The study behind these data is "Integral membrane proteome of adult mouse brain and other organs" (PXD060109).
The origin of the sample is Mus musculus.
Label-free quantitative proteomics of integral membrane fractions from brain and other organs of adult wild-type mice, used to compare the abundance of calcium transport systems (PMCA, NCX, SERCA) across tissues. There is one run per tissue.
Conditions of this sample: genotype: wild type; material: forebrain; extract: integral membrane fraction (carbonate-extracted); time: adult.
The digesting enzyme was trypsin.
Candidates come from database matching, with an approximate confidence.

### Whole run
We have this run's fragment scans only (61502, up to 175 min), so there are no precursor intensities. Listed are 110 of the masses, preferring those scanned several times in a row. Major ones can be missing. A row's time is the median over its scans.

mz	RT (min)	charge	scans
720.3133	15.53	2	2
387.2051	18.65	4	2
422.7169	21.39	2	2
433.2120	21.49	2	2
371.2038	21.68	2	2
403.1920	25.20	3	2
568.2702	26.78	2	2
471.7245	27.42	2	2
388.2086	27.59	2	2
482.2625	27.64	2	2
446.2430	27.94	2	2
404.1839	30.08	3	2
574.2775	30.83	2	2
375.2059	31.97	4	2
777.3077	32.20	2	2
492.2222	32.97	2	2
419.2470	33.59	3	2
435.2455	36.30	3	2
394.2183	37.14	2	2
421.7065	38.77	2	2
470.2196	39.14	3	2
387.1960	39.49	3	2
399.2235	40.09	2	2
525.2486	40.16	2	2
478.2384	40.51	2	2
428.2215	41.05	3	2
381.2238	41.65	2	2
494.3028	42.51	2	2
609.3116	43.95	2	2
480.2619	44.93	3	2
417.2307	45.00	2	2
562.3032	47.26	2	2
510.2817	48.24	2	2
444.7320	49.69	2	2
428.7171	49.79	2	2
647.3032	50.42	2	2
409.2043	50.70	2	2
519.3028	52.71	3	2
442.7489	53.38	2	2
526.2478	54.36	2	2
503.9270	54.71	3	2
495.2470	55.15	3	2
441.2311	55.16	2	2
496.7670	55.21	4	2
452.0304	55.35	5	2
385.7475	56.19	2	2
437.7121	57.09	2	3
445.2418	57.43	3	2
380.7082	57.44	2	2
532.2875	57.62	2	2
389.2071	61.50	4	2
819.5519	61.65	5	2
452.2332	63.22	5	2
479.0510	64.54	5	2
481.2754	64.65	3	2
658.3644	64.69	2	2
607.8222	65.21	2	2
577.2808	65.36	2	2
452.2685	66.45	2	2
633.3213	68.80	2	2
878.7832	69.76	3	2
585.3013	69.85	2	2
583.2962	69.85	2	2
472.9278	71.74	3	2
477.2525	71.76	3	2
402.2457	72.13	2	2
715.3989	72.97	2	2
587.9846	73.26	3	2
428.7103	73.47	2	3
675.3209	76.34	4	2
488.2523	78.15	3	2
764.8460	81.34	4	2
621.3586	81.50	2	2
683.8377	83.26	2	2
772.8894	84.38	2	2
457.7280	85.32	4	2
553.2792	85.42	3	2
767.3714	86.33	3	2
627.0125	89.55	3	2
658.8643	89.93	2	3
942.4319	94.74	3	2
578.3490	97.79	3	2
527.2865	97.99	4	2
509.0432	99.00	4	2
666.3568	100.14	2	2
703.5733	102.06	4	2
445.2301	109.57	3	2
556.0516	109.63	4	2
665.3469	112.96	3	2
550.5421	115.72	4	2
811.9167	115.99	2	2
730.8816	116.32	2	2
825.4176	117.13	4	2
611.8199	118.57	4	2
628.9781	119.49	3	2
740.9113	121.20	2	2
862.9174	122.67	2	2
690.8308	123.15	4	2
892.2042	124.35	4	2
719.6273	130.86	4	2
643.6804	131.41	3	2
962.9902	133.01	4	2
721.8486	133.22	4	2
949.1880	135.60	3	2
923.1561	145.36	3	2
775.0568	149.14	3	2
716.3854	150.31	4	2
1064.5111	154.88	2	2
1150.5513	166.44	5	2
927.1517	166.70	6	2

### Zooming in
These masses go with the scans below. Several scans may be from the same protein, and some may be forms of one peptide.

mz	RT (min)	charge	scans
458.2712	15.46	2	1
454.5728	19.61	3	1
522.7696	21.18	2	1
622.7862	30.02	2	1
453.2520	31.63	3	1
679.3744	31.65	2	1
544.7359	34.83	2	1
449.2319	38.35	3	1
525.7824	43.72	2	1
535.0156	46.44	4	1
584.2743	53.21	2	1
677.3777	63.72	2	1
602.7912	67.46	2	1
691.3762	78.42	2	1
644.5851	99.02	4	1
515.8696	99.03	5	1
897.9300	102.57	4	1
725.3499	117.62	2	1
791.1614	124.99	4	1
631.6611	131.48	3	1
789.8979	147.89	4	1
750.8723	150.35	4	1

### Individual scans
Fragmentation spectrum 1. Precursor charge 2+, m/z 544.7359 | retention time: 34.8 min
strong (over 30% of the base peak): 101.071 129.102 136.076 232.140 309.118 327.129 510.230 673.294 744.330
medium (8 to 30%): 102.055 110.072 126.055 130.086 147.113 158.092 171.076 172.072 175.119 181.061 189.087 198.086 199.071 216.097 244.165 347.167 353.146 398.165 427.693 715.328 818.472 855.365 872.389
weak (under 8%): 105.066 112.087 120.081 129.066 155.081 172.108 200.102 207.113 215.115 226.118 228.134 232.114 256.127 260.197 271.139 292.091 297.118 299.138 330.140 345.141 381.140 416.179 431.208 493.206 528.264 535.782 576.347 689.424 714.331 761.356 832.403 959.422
Assignments: 175.12: y1 +R | 232.14: y2 +G | 347.17: y3 +D | 510.23: y4 +Y | 673.29: y5 +Y | 744.33: y6 +A | 872.39: y7 +Q | 959.42: y8 +S | 345.14: b3 +ESQ | 416.18: b4 +A | 158.09: y1-NH3 | 215.12: y2-NH3 | 330.14: y3-NH3 | 493.21: y4-NH3 | 855.37: y7-NH3 | 427.69: y7-H2O 2+ | 199.07: b2-H2O | 327.13: b3-H2O | 398.17: b4-H2O | 102.06: a1 | 189.09: a2 | 172.11: int. QA-CO | 198.09: int. SQ-H2O | 200.10: int. QA | 216.10: int. SQ | 101.07: immonium Q | 112.09: immonium R-NH3 | 136.08: immonium Y
Potential peptides: {"ESQAYYDGR": "secure, 99%"}

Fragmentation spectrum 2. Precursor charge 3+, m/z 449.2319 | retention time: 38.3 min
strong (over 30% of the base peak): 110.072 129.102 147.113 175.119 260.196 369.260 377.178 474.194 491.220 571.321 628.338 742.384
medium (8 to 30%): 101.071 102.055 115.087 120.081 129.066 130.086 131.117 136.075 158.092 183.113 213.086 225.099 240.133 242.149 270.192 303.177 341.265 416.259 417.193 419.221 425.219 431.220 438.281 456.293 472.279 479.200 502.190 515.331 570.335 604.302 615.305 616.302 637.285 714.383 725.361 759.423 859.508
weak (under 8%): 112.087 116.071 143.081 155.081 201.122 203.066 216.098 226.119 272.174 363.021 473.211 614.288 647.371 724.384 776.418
Assignments: 175.12: y1 +R | 377.18: y3 +SD | 491.22: y4 +N | 604.30: y5 +I | 270.19: b2 +RL | 369.26: b3 +V | 456.29: b4 +S | 571.32: b5 +D | 628.34: b6 +G | 742.38: b7 +N | 158.09: y1-NH3 | 473.21: y4-H2O | 474.19: y4-NH3 | 438.28: b4-H2O | 725.36: b7-NH3 | 341.27: a3 | 714.38: a7 | 203.07: int. SD | 112.09: immonium R-NH3
Potential peptides: {"RLVSDGNINSDR": "secure, 99%"}

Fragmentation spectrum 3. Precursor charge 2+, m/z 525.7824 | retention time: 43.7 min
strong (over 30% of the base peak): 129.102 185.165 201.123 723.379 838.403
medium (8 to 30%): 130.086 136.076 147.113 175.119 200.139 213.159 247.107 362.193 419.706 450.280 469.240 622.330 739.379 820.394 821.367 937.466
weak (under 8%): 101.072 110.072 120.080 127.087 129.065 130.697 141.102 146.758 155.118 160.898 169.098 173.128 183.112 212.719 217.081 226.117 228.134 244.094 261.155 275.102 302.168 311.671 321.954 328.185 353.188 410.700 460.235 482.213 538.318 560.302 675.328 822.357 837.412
Assignments: 175.12: y1 +R | 450.28: y3 +KF | 622.33: y5 +GD | 311.67: y5 2+ | 723.38: y6 +T | 362.19: y6 2+ | 838.40: y7 +D | 419.71: y7 2+ | 937.47: y8 +V | 469.24: y8 2+ | 213.16: b2 +LV | 328.19: b3 +D | 353.19: y6-H2O 2+ | 820.39: y7-H2O | 410.70: y7-H2O 2+ | 460.24: y8-H2O 2+ | 185.17: a2 | 217.08: int. DT | 120.08: immonium F
Potential peptides: {"LVDTGDKFR": "secure, 99%"}

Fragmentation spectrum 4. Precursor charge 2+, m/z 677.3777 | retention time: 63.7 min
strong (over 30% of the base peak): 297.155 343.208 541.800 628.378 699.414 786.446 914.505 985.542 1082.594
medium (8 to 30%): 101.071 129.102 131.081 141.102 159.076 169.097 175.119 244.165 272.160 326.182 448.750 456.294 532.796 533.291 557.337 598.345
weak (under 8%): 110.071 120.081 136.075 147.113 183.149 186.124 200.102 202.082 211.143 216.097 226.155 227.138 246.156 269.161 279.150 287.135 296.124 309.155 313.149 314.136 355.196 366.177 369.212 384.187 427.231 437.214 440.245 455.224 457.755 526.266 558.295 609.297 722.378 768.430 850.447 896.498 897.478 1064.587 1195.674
Assignments: 175.12: y1 +R | 246.16: y2 +A | 343.21: y3 +P | 456.29: y4 +L | 557.34: y5 +T | 628.38: y6 +A | 699.41: y7 +A | 786.45: y8 +S | 914.51: y9 +Q | 457.76: y9 2+ | 985.54: y10 +A | 1082.59: y11 +P | 541.80: y11 2+ | 1195.67: y12 +L | 598.35: y12 2+ | 159.08: b2 +SA | 272.16: b3 +L | 369.21: b4 +P | 440.25: b5 +A | 326.18: y3-NH3 | 768.43: y8-H2O | 896.50: y9-H2O | 897.48: y9-NH3 | 448.75: y9-H2O 2+ | 1064.59: y11-H2O | 532.80: y11-H2O 2+ | 533.29: y11-NH3 2+ | 131.08: a2 | 244.17: a3 | 141.10: int. PA-CO | 169.10: int. PA | 183.15: int. LP-CO | 200.10: int. AQ | 211.14: int. LP | 216.10: int. QS | 287.14: int. AQS | 297.16: int. PAQ | 384.19: int. PAQS | 455.22: int. PAQSA | 526.27: int. PAQSAA | 101.07: immonium Q
Potential peptides: {"SALPAQSAATLPAR": "secure, 99%"}

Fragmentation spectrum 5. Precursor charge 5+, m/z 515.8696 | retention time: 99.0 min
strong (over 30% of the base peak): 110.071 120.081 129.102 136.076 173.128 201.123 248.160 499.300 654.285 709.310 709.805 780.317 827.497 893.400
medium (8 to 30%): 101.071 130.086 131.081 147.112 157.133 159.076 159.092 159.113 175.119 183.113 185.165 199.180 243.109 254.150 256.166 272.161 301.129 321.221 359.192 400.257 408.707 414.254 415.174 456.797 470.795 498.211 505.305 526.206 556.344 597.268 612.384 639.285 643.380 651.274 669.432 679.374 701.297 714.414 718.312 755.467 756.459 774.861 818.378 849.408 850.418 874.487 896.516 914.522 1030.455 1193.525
Assignments: 147.11: y1 +K | 248.16: y2 +T | 651.27: y5 +C[+57.0215]NE | 780.32: y6 +E | 893.40: y7 +L | 1030.46: y8 +H | 1193.53: y9 +Y | 597.27: y9 2+ | 654.29: y10 2+ +N | 718.31: y11 2+ +Q | 774.86: y12 2+ +I | 818.38: y13 2+ +S | 129.10: b2 2+ +KK | 556.34: b5 +DAL | 669.43: b6 +L | 756.46: b7 +S | 827.50: b8 +A | 414.25: b8 2+ | 470.80: b9 2+ +L | 130.09: y1-NH3 | 359.19: y3-H2O | 709.31: y11-H2O 2+ | 709.81: y11-NH3 2+ | 505.31: b10-H2O 2+ | 131.08: int. SA-CO | 159.08: int. SA | 173.13: int. LS-CO | 183.11: int. LS-H2O | 201.12: int. LS | 243.11: int. QN | 254.15: int. LSA-H2O | 272.16: int. LSA | 301.13: int. YH | 415.17: int. NYH | 101.07: immonium Q | 110.07: immonium H | 136.08: immonium Y
Potential peptides: {"KKDALLSALSIQNYHLEC[+57.0215]NETK": "secure, 99%"}

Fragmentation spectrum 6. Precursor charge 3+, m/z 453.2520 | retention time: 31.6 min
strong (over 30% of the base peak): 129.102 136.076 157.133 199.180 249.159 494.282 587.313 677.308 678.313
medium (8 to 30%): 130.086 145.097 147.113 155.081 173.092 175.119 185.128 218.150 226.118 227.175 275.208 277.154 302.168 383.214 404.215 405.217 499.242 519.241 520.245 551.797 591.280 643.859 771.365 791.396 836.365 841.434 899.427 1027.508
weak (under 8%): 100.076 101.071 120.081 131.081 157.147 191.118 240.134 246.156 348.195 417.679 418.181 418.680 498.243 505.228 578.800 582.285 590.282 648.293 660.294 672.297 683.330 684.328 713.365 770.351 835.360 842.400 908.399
Assignments: 147.11: y1 +K | 275.21: y2 +K | 494.28: y8 2+ | 551.80: y9 2+ +D | 587.31: y10 2+ +A | 643.86: y11 2+ +L | 185.13: b2 +AL | 129.10: y1-H2O | 130.09: y1-NH3 | 578.80: y10-NH3 2+ | 157.13: a2 | 101.07: immonium Q
Potential peptides: {"ALADEREAVQKK": "secure, 99%"}

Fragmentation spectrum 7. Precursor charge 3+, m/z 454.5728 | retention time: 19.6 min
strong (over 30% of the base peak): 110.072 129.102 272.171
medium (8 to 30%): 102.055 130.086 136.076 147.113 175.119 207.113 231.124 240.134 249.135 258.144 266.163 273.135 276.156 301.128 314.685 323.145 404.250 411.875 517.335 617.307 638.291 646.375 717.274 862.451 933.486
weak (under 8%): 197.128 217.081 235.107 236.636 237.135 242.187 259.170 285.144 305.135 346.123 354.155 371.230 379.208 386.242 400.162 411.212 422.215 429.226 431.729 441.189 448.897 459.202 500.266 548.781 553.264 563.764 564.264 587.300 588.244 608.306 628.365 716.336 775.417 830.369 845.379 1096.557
Assignments: 147.11: y1 +K | 276.16: y2 +E | 404.25: y3 +K | 517.34: y4 +I | 259.17: y4 2+ | 646.38: y5 +E | 775.42: y6 +E | 862.45: y7 +S | 431.73: y7 2+ | 933.49: y8 +A | 1096.56: y9 +Y | 548.78: y9 2+ | 617.31: y10 2+ +H | 411.88: y10 3+ | 266.16: b2 +KH | 429.23: b3 +Y | 500.27: b4 +A | 587.30: b5 +S | 716.34: b6 +E | 845.38: b7 +E | 608.31: b10 2+ +IKE | 129.10: y1-H2O | 130.09: y1-NH3 | 258.14: y2-H2O | 386.24: y3-H2O | 628.37: y5-H2O | 314.69: y5-H2O 2+ | 379.21: y6-H2O 2+ | 249.14: b2-NH3 | 411.21: b3-H2O | 285.14: b5-H2O 2+ | 448.90: precursor-NH3 3+ | 207.11: int. YA-CO | 217.08: int. SE | 235.11: int. YA | 242.19: int. IK | 273.14: int. HY-CO | 301.13: int. HY | 346.12: int. SEE | 371.23: int. EIK | 459.20: int. HYAS | 102.06: immonium E | 110.07: immonium H | 136.08: immonium Y
Potential peptides: {"KHYASEEIKEK": "secure, 99%"}

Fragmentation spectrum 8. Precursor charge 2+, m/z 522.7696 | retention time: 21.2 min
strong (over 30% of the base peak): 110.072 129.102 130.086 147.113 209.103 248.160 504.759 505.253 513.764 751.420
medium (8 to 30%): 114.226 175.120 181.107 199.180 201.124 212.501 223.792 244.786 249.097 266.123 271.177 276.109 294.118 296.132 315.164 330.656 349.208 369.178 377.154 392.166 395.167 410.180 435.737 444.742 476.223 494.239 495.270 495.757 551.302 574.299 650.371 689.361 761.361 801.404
Assignments: 147.11: y1 +K | 248.16: y2 +T | 349.21: y3 +T | 551.30: y5 +TT | 650.37: y6 +V | 751.42: y7 +T | 444.74: y8 2+ +H | 294.12: b2 +[+27.9949]-QH | 395.17: b3 +T | 494.24: b4 +V | 129.10: y1-H2O | 130.09: y1-NH3 | 435.74: y8-H2O 2+ | 276.11: b2-H2O | 377.15: b3-H2O | 476.22: b4-H2O | 266.12: a2 | 513.76: precursor-H2O 2+ | 201.12: int. TV | 110.07: immonium H
Potential peptides: {"[+27.9949]-QHTVTTTTK": "probable, 90%"}

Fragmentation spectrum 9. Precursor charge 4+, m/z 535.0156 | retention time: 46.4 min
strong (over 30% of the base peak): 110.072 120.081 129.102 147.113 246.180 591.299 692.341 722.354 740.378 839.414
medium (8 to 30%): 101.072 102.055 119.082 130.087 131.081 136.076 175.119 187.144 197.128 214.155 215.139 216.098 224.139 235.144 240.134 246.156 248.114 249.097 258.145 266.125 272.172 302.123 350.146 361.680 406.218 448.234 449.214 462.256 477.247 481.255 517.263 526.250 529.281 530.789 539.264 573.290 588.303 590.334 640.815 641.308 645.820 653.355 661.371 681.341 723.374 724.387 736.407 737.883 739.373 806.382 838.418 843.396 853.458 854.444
Assignments: 147.11: y1 +K | 246.18: y2 +V | 462.26: y4 +TD | 591.30: y5 +E | 692.34: y6 +T | 839.41: y7 +F | 266.13: b2 +QH | 129.10: y1-H2O | 130.09: y1-NH3 | 573.29: y5-H2O | 248.11: b2-H2O | 249.10: b2-NH3 | 350.15: b3-NH3 | 448.23: b4-H2O | 449.21: b4-NH3 | 640.82: b12-H2O 2+ | 641.31: b12-NH3 2+ | 101.07: a1 | 102.06: immonium E | 110.07: immonium H | 120.08: immonium F
Potential peptides: {"QHTVTTTTKGENFTETDVK": "probable, 90%"}

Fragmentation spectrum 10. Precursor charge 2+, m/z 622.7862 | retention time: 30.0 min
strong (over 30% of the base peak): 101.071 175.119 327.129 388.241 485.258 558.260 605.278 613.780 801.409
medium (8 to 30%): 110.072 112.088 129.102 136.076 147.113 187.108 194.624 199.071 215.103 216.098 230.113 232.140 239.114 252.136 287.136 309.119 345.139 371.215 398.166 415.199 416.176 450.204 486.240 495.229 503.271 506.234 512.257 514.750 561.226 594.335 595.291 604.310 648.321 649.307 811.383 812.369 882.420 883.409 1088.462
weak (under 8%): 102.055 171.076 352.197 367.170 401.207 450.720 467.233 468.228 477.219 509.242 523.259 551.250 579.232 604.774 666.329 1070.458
Relative to scan 1, this peptide measures about 156.10 Da heavier. Shared peaks include scan 1's b3, b4 and y1. Moved by the same mass: scan 1's y2 to 388.24 (y3 here), y3 to 503.27 (y4 here), y4 to 666.33 (y5 here).
Assignments: 175.12: y1 +R | 388.24: y3 +GR | 503.27: y4 +D | 666.33: y5 +Y | 415.20: y6 2+ +Y | 450.72: y7 2+ +A | 514.75: y8 2+ +Q | 558.26: y9 2+ +S | 345.14: b3 +ESQ | 416.18: b4 +A | 579.23: b5 +Y | 1070.46: b9 | 371.22: y3-NH3 | 485.26: y4-H2O | 486.24: y4-NH3 | 648.32: y5-H2O | 649.31: y5-NH3 | 811.38: y6-H2O | 812.37: y6-NH3 | 882.42: y7-H2O | 883.41: y7-NH3 | 506.23: y8-NH3 2+ | 199.07: b2-H2O | 327.13: b3-H2O | 398.17: b4-H2O | 561.23: b5-H2O | 102.06: a1 | 613.78: precursor-H2O 2+ | 216.10: int. SQ | 287.14: int. SQA | 101.07: immonium Q | 112.09: immonium R-NH3 | 136.08: immonium Y
Potential peptides: {"ESQAYYDGRR": "secure, 99%"}

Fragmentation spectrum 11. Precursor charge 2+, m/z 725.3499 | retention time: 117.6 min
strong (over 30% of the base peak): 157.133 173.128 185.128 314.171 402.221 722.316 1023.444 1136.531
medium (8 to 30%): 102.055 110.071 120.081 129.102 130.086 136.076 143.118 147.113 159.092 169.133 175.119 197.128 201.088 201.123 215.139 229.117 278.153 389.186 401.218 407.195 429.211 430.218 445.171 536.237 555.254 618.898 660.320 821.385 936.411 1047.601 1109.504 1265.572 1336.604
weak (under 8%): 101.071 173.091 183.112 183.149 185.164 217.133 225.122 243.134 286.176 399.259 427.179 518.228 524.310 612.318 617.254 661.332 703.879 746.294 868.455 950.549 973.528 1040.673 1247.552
Assignments: 147.11: y1 +K | 278.15: y2 +M | 407.20: y3 +E | 536.24: y4 +E | 722.32: y5 +W | 821.39: y6 +V | 936.41: y7 +D | 1023.44: y8 +S | 1136.53: y9 +I | 1265.57: y10 +E | 1336.60: y11 +A | 185.13: b2 +LA | 314.17: b3 +E | 129.10: y1-H2O | 130.09: y1-NH3 | 389.19: y3-H2O | 518.23: y4-H2O | 1247.55: y10-H2O | 157.13: a2 | 286.18: a3 | 173.09: int. AE-CO | 173.13: int. IS-CO | 183.11: int. IS-H2O | 201.09: int. AE | 201.12: int. IS | 215.14: int. EI-CO | 225.12: int. EI-H2O | 243.13: int. EI | 445.17: int. WEE | 102.06: immonium E | 159.09: immonium W
Potential peptides: {"LAEISDVWEEMK": "secure, 99%"}

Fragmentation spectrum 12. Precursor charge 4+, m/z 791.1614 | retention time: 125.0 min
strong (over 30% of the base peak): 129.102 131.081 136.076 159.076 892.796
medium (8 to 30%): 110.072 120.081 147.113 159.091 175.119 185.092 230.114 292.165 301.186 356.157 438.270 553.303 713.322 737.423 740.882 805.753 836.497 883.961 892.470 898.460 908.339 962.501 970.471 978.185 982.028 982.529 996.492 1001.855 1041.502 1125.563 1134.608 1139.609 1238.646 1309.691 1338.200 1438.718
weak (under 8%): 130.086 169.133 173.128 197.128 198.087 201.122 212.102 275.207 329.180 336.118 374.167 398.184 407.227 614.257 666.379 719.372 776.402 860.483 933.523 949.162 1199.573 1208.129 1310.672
Assignments: 147.11: y1 +K | 275.21: y2 +K | 438.27: y3 +Y | 553.30: y4 +D | 666.38: y5 +L | 737.42: y6 +A | 836.50: y7 +V | 1125.56: y9 +C[+57.0215]E | 1238.65: y10 +I | 1309.69: y11 +A | 1438.72: y12 +E | 883.96: y15 2+ +SLK | 933.52: y16 2+ +V | 982.03: y17 2+ +P | 1139.61: y20 2+ +SEV | 1208.13: y21 2+ +H | 805.75: y21 3+ | 1338.20: y23 2+ +PY | 892.47: y23 3+ | 949.16: y25 3+ +GI | 978.19: y26 3+ +S | 1001.86: y27 3+ +A | 159.08: b2 +SA | 230.11: b3 +A | 374.17: b5 +SG | 1199.57: b12 | 962.50: b19 2+ | 129.10: y1-H2O | 130.09: y1-NH3 | 212.10: b3-H2O | 356.16: b5-H2O | 131.08: a2 | 169.13: int. VP-CO | 173.13: int. SL-CO | 197.13: int. VP | 201.12: int. SL | 292.17: int. YK | 329.18: int. KEA | 398.18: int. PYH | 614.26: int. PYHSE | 713.32: int. PYHSEV | 110.07: immonium H | 136.08: immonium Y | 982.53: y17 2+ isotope
Potential peptides: {"SAASGIPYHSEVPVSLKEAIC[+57.0215]EVALDYKK": "secure, 99%"}

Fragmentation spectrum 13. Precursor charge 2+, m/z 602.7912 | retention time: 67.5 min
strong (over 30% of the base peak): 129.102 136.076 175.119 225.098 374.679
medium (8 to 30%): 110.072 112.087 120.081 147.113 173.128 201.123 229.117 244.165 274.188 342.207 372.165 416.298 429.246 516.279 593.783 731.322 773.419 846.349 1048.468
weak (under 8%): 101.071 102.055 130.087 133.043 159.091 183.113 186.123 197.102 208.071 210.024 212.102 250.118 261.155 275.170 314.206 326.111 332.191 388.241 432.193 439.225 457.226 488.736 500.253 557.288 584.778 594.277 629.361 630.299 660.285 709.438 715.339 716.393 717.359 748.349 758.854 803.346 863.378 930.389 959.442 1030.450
Assignments: 175.12: y1 +R | 388.24: y3 +GR | 748.35: y6 +AC[+57.0215]E | 374.68: y6 2+ | 863.38: y7 +D | 432.19: y7 2+ | 488.74: y8 2+ +L | 229.12: b2 +[+27.9949]-SL | 342.21: b3 +L | 457.23: b4 +D | 1030.45: b9 | 500.25: y4-NH3 | 660.29: y5-NH3 | 731.32: y6-NH3 | 846.35: y7-NH3 | 959.44: y8-NH3 | 439.23: b4-H2O | 201.12: a2 | 314.21: a3 | 593.78: precursor-H2O 2+ | 594.28: precursor-NH3 2+ | 102.06: immonium E | 112.09: immonium R-NH3 | 133.04: immonium C(cam)
Potential peptides: {"[+27.9949]-SLLDAC[+57.0215]EGRR": "uncertain, 55%", "S[+27.9949]LLDAC[+57.0215]EGRR": "outside chance, 30%", "other": "outside chance, 15%"}
The doubt is over which residue is modified.

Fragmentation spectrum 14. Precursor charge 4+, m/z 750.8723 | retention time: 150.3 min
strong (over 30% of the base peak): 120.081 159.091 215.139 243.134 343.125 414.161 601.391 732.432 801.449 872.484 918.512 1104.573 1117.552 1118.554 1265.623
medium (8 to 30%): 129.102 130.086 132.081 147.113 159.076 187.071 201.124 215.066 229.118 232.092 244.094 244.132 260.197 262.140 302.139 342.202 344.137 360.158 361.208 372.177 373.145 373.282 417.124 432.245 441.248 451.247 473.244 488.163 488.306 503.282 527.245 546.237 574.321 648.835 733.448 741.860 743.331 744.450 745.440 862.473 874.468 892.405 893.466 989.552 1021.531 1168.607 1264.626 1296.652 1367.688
Assignments: 147.11: y1 +K | 260.20: y2 +L | 373.28: y3 +I | 488.31: y4 +D | 601.39: y5 +L | 732.43: y6 +M | 918.51: y7 +W | 989.55: y8 +A | 1104.57: y9 +D | 243.13: b2 +LE | 372.18: b3 +E | 893.47: b8 | 1021.53: b9 +Q | 1168.61: b10 +F | 1296.65: b11 +Q | 648.84: b11 2+ | 1367.69: b12 +A | 741.86: b13 2+ +D | 892.41: b16 2+ +ADD | 129.10: y1-H2O | 130.09: y1-NH3 | 451.25: y7-NH3 2+ | 215.14: a2 | 159.08: int. AS | 187.07: int. AD | 201.12: int. SL | 229.12: int. DI | 342.20: int. LDI | 360.16: int. MLD | 417.12: int. DADD | 473.24: int. MLDI | 546.24: int. WMLD | 120.08: immonium F | 159.09: immonium W
Potential peptides: {"LEEASLLHQFQADADDIDAWMLDILK": "secure, 99%"}

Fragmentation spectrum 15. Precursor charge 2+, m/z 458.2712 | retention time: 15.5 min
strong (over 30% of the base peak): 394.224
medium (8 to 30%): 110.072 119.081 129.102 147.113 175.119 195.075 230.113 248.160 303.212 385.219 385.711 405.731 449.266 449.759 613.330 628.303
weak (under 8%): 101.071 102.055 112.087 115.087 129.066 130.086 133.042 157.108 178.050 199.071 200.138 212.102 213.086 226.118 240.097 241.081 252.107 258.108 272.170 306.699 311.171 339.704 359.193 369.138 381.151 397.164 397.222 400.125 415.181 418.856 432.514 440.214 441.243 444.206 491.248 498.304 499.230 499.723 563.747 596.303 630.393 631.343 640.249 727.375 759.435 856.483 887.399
Assignments: 147.11: y1 +K | 303.21: y2 +R | 630.39: y5 +LVD | 759.44: y6 +E | 498.30: b4 | 613.33: b5 +D | 385.22: b6 2+ +R | 129.10: y1-H2O | 130.09: y1-NH3 | 596.30: b5-NH3 | 449.27: precursor-H2O 2+ | 449.76: precursor-NH3 2+ | 102.06: immonium E | 112.09: immonium R-NH3
Potential peptides: {"RELVDRK": "favoured, 75%", "REIVDRK": "outside chance, 25%"}
The I/L forms fit the peaks equally well.
Probable second peptide in the scan: TQEQC[+57.0215]VHNETK [z=3] - 230.11: b2 | 248.16: y2 | 491.25: y4 | 628.30: y5 | 727.38: y6 | 887.40: y7

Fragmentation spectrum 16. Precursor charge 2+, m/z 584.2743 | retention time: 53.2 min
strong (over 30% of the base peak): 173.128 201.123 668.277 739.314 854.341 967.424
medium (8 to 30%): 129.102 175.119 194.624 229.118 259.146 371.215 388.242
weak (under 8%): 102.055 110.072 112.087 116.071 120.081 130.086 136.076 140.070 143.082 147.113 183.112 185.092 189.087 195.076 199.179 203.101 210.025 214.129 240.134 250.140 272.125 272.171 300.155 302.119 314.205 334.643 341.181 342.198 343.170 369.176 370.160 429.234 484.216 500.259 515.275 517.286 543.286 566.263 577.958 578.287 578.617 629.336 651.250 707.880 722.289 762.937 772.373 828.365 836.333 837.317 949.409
Assignments: 175.12: y1 +R | 388.24: y3 +GR | 517.29: y4 +E | 668.28: y5 +C[+47.9847] | 334.64: y5 2+ | 739.31: y6 +A | 370.16: y6 2+ | 854.34: y7 +D | 967.42: y8 +L | 484.22: y8 2+ | 201.12: b2 +SL | 314.21: b3 +L | 429.23: b4 +D | 371.22: y3-NH3 | 500.26: y4-NH3 | 651.25: y5-NH3 | 722.29: y6-NH3 | 836.33: y7-H2O | 949.41: y8-H2O | 183.11: b2-H2O | 173.13: a2 | 214.13: int. GR | 229.12: int. LD | 300.16: int. LDA | 343.17: int. EGR | 102.06: immonium E | 112.09: immonium R-NH3
Potential peptides: {"SLLDAC[+47.9847]EGRR": "probable, 90%"}

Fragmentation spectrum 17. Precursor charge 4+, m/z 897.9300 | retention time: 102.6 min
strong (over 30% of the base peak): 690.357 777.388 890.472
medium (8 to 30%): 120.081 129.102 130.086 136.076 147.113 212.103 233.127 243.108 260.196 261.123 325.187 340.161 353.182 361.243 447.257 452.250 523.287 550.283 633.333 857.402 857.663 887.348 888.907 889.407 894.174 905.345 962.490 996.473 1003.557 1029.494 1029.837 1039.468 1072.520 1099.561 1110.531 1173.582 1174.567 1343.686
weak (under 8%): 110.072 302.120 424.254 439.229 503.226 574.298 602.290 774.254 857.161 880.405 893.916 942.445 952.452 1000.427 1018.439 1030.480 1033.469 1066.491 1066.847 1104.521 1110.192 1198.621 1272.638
Assignments: 147.11: y1 +K | 260.20: y2 +I | 361.24: y3 +T | 962.49: y8 | 1099.56: y9 +H | 550.28: y9 2+ | 1198.62: y10 +V | 996.47: y24 3+ | 1029.49: y25 3+ +V | 1110.19: y27 3+ +NQ | 857.16: y28 4+ +P | 261.12: b2 +YP | 503.23: b4 +NQ | 602.29: b5 +V | 129.10: y1-H2O | 130.09: y1-NH3 | 243.11: b2-H2O | 233.13: a2 | 574.30: a5 | 340.16: int. PNQ | 439.23: int. PNQV | 110.07: immonium H | 120.08: immonium F | 136.08: immonium Y | 1029.84: y25 3+ isotope | 1110.53: y27 3+ isotope
Potential peptides: {"YPNQVYYRPVDQYSNQNNFVHDC[+57.0215]VNITIK": "probable, 90%"}

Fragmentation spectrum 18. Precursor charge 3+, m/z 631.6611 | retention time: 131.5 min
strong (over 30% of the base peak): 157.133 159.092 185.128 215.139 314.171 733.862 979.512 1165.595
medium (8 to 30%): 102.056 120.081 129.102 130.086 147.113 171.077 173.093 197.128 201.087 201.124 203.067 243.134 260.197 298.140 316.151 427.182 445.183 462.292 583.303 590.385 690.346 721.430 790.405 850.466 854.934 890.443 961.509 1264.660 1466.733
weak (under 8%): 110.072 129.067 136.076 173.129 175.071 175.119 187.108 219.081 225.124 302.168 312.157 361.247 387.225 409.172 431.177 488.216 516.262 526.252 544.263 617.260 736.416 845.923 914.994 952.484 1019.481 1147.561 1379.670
Against scan 11, the neutral mass is about 443.28 Da heavier. Shared peaks include that scan's b2, b3 and y1. Shifted by that mass: scan 11's y2 to 721.43 (y6 here), y3 to 850.47 (y7 here), y4 to 979.51 (y8 here), y5 to 1165.60 (y9 here), y6 to 1264.66 (y10 here).
Assignments: 147.11: y1 +K | 260.20: y2 +L | 361.25: y3 +T | 462.29: y4 +T | 590.39: y5 +K | 721.43: y6 +M | 850.47: y7 +E | 979.51: y8 +E | 1165.60: y9 +W | 583.30: y9 2+ | 1264.66: y10 +V | 690.35: y11 2+ +D | 1466.73: y12 +S | 733.86: y12 2+ | 790.41: y13 2+ +I | 854.93: y14 2+ +E | 890.44: y15 2+ +A | 185.13: b2 +LA | 314.17: b3 +E | 129.10: y1-H2O | 130.09: y1-NH3 | 961.51: y8-H2O | 845.92: y14-H2O 2+ | 157.13: a2 | 173.09: int. AE-CO | 173.13: int. IS-CO | 175.07: int. SD-CO | 197.13: int. TL-H2O | 201.09: int. AE | 201.12: int. IS | 203.07: int. SD | 215.14: int. TL | 225.12: int. EI-H2O | 243.13: int. EI | 298.14: int. ISD-H2O | 316.15: int. ISD | 488.22: int. SDVW | 102.06: immonium E | 159.09: immonium W
Potential peptides: {"LAEISDVWEEMKTTLK": "secure, 99%"}

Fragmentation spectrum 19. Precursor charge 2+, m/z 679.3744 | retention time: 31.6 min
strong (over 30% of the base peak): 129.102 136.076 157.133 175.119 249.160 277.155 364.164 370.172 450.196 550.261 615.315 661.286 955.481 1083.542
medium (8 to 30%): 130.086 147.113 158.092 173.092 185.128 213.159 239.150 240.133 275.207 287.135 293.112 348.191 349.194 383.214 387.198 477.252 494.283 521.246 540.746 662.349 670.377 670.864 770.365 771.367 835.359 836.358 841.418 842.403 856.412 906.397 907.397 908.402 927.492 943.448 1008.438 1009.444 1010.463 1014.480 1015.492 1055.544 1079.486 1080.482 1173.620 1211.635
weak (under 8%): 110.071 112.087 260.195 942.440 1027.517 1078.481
Same neutral mass as scan 6, at another charge and at about the same time. Shared peaks include that scan's b2, y1, y2 and y8 2+.
Assignments: 147.11: y1 +K | 275.21: y2 +K | 494.28: y8 2+ | 1173.62: y10 +AD | 185.13: b2 +AL | 856.41: b8 | 955.48: b9 +V | 1083.54: b10 +Q | 1211.64: b11 +K | 129.10: y1-H2O | 130.09: y1-NH3 | 157.13: a2 | 927.49: a9 | 1055.54: a10 | 670.86: precursor-NH3 2+ | 112.09: immonium R-NH3
Potential peptides: {"ALADEREAVQKK": "secure, 99%"}

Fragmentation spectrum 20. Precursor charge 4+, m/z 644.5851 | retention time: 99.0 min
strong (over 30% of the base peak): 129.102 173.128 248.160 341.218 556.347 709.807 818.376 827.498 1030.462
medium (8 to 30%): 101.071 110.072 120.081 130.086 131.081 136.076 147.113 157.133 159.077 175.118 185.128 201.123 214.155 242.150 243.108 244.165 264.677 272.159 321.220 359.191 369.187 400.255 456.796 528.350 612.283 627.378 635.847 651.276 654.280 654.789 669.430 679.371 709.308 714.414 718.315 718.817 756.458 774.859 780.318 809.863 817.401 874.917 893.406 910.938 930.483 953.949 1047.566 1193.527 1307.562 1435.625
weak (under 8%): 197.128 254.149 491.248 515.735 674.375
Same neutral mass as scan 5, at another charge and at about the same time. The peaks in common include scan 5's y5, y6, y7, y8, y9, y11 2+, y12 2+ and y13 2+.
Assignments: 147.11: y1 +K | 248.16: y2 +T | 491.25: y4 +NE | 651.28: y5 +C[+57.0215] | 780.32: y6 +E | 893.41: y7 +L | 1030.46: y8 +H | 515.74: y8 2+ | 1193.53: y9 +Y | 1307.56: y10 +N | 1435.63: y11 +Q | 718.32: y11 2+ | 774.86: y12 2+ +I | 818.38: y13 2+ +S | 874.92: y14 2+ +L | 953.95: y16 2+ +SA | 129.10: b2 2+ +KK | 556.35: b5 +DAL | 669.43: b6 +L | 756.46: b7 +S | 827.50: b8 +A | 130.09: y1-NH3 | 359.19: y3-H2O | 709.31: y11-H2O 2+ | 709.81: y11-NH3 2+ | 809.86: y13-NH3 2+ | 528.35: a5 | 131.08: int. SA-CO | 157.13: int. AL-CO | 159.08: int. SA | 173.13: int. LS-CO | 185.13: int. AL | 201.12: int. LS | 214.16: int. IQ-CO | 242.15: int. IQ | 243.11: int. QN | 254.15: int. LSA-H2O | 272.16: int. LSA | 101.07: immonium Q | 110.07: immonium H | 136.08: immonium Y | 718.82: y11 2+ isotope
Potential peptides: {"KKDALLSALSIQNYHLEC[+57.0215]NETK": "secure, 99%"}

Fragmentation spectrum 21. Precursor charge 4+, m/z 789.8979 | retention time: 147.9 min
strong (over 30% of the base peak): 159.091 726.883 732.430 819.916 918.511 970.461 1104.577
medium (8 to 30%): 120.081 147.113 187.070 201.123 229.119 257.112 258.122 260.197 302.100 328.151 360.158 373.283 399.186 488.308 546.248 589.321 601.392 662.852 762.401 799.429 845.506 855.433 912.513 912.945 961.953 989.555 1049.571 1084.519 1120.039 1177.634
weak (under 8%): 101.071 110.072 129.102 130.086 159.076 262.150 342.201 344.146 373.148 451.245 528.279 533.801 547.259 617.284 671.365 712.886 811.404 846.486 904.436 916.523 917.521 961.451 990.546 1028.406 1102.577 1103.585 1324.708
Compared with scan 14, this peptide measures about 156.10 Da heavier. The peaks in common include scan 14's y2, y3, y4, y5, y6, y7, y8 and y9. Shifted by that mass, divided by the ion's charge: scan 14's b3 to 528.28 (b4 here), b8 to 1049.57 (b9 here), b9 to 1177.63 (b10 here), b10 to 1324.71 (b11 here), b11 2+ to 726.88 (b12 2+ here).
Assignments: 147.11: y1 +K | 260.20: y2 +L | 373.28: y3 +I | 488.31: y4 +D | 601.39: y5 +L | 732.43: y6 +M | 918.51: y7 +W | 989.56: y8 +A | 1104.58: y9 +D | 528.28: b4 | 799.43: b7 +ASL | 912.51: b8 +L | 1049.57: b9 +H | 1177.63: b10 +Q | 589.32: b10 2+ | 1324.71: b11 +F | 662.85: b11 2+ | 726.88: b12 2+ +Q | 762.40: b13 2+ +A | 819.92: b14 2+ +D | 855.43: b15 2+ +A | 912.95: b16 2+ +D | 970.46: b17 2+ +D | 1084.52: b19 2+ +ID | 1120.04: b20 2+ +A | 129.10: y1-H2O | 130.09: y1-NH3 | 451.25: y7-NH3 2+ | 811.40: b14-NH3 2+ | 904.44: b16-NH3 2+ | 961.45: b17-H2O 2+ | 961.95: b17-NH3 2+ | 159.08: int. AS | 187.07: int. AD | 201.12: int. SL | 229.12: int. DI | 258.12: int. AW | 302.10: int. DAD | 342.20: int. LDI | 344.15: int. DDI | 360.16: int. MLD | 373.15: int. DAW | 101.07: immonium Q | 110.07: immonium H | 120.08: immonium F | 159.09: immonium W
Potential peptides: {"RLEEASLLHQFQADADDIDAWMLDILK": "secure, 99%"}

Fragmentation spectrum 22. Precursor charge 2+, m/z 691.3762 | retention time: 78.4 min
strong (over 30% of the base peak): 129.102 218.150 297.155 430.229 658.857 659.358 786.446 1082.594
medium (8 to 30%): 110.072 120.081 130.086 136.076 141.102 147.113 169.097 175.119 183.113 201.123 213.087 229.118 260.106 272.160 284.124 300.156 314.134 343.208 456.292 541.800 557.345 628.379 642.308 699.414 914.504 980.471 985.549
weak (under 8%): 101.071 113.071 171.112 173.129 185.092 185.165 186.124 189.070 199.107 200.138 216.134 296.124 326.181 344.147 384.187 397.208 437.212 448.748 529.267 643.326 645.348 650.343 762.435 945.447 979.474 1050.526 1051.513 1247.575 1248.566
Relative to scan 4, the neutral mass is about 28.00 Da heavier. The peaks in common include scan 4's y5, y6, y7, y8, y9, y10, y11 and y11 2+. Shifted by that mass: that scan's b3 to 300.16, b4 to 397.21.
Assignments: 175.12: y1 +R | 343.21: y3 +PA | 456.29: y4 +L | 557.35: y5 +T | 628.38: y6 +A | 699.41: y7 +A | 786.45: y8 +S | 914.50: y9 +Q | 985.55: y10 +A | 1082.59: y11 +P | 541.80: y11 2+ | 300.16: b3 +[+27.9949]-SAL | 397.21: b4 +P | 326.18: y3-NH3 | 448.75: y9-H2O 2+ | 272.16: a3 | 297.16: int. PAQ | 384.19: int. PAQS | 101.07: immonium Q
Potential peptides: {"[+27.9949]-SALPAQSAATLPAR": "favoured, 75%", "S[+27.9949]ALPAQSAATLPAR": "outside chance, 10%", "other": "outside chance, 15%"}
The doubt is over which residue is modified.

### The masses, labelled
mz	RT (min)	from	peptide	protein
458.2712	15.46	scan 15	RELVDRK (I or L uncertain)	Sptbn1 (or a close relative)
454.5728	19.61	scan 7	KHYASEEIKEK	Sptbn1
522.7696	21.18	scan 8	[+27.9949]-QHTVTTTTK	Prnp
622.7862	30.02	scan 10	ESQAYYDGRR	Prnp
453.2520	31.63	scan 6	ALADEREAVQKK	Sptbn1
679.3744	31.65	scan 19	ALADEREAVQKK	Sptbn1
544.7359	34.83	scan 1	ESQAYYDGR	Prnp
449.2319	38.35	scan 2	RLVSDGNINSDR	Sptbn1
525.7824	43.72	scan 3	LVDTGDKFR	Sptbn1
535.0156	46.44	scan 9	QHTVTTTTKGENFTETDVK	Prnp
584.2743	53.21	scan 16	SLLDAC[+47.9847]EGRR	Sptbn1
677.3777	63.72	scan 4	SALPAQSAATLPAR	Sptbn1
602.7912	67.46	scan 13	[+27.9949]-SLLDAC[+57.0215]EGRR (site uncertain)	Sptbn1
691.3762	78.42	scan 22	[+27.9949]-SALPAQSAATLPAR (site uncertain)	Sptbn1
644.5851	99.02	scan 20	KKDALLSALSIQNYHLEC[+57.0215]NETK	Sptbn1
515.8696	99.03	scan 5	KKDALLSALSIQNYHLEC[+57.0215]NETK	Sptbn1
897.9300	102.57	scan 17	YPNQVYYRPVDQYSNQNNFVHDC[+57.0215]VNITIK	Prnp
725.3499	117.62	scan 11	LAEISDVWEEMK	Sptbn1
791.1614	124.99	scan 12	SAASGIPYHSEVPVSLKEAIC[+57.0215]EVALDYKK	Sptbn1
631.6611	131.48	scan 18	LAEISDVWEEMKTTLK	Sptbn1
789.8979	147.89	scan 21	RLEEASLLHQFQADADDIDAWMLDILK	Sptbn1
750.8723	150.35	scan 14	LEEASLLHQFQADADDIDAWMLDILK	Sptbn1

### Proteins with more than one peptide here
- Scans 1, 8, 9, 10 and 17: 5 peptides of Major prion protein (Prnp, P04925). These scans cover residues 156-203 and 220-229 of its 254 residues.
- Scans 2, 3, 4, 5, 6, 7, 11, 12, 13, 14, 15, 16, 18, 19, 20, 21 and 22: 13 peptides of Spectrin beta chain, non-erythrocytic 1 (Sptbn1, Q62261). These scans cover residues 47-58, 739-765, 941-968, 1037-1052, 1234-1245, 1895-1904, 1907-1915, 1981-1991, 2177-2190 and 2241-2269 of its 2363 residues. 1 of the peptides could also come from a close relative.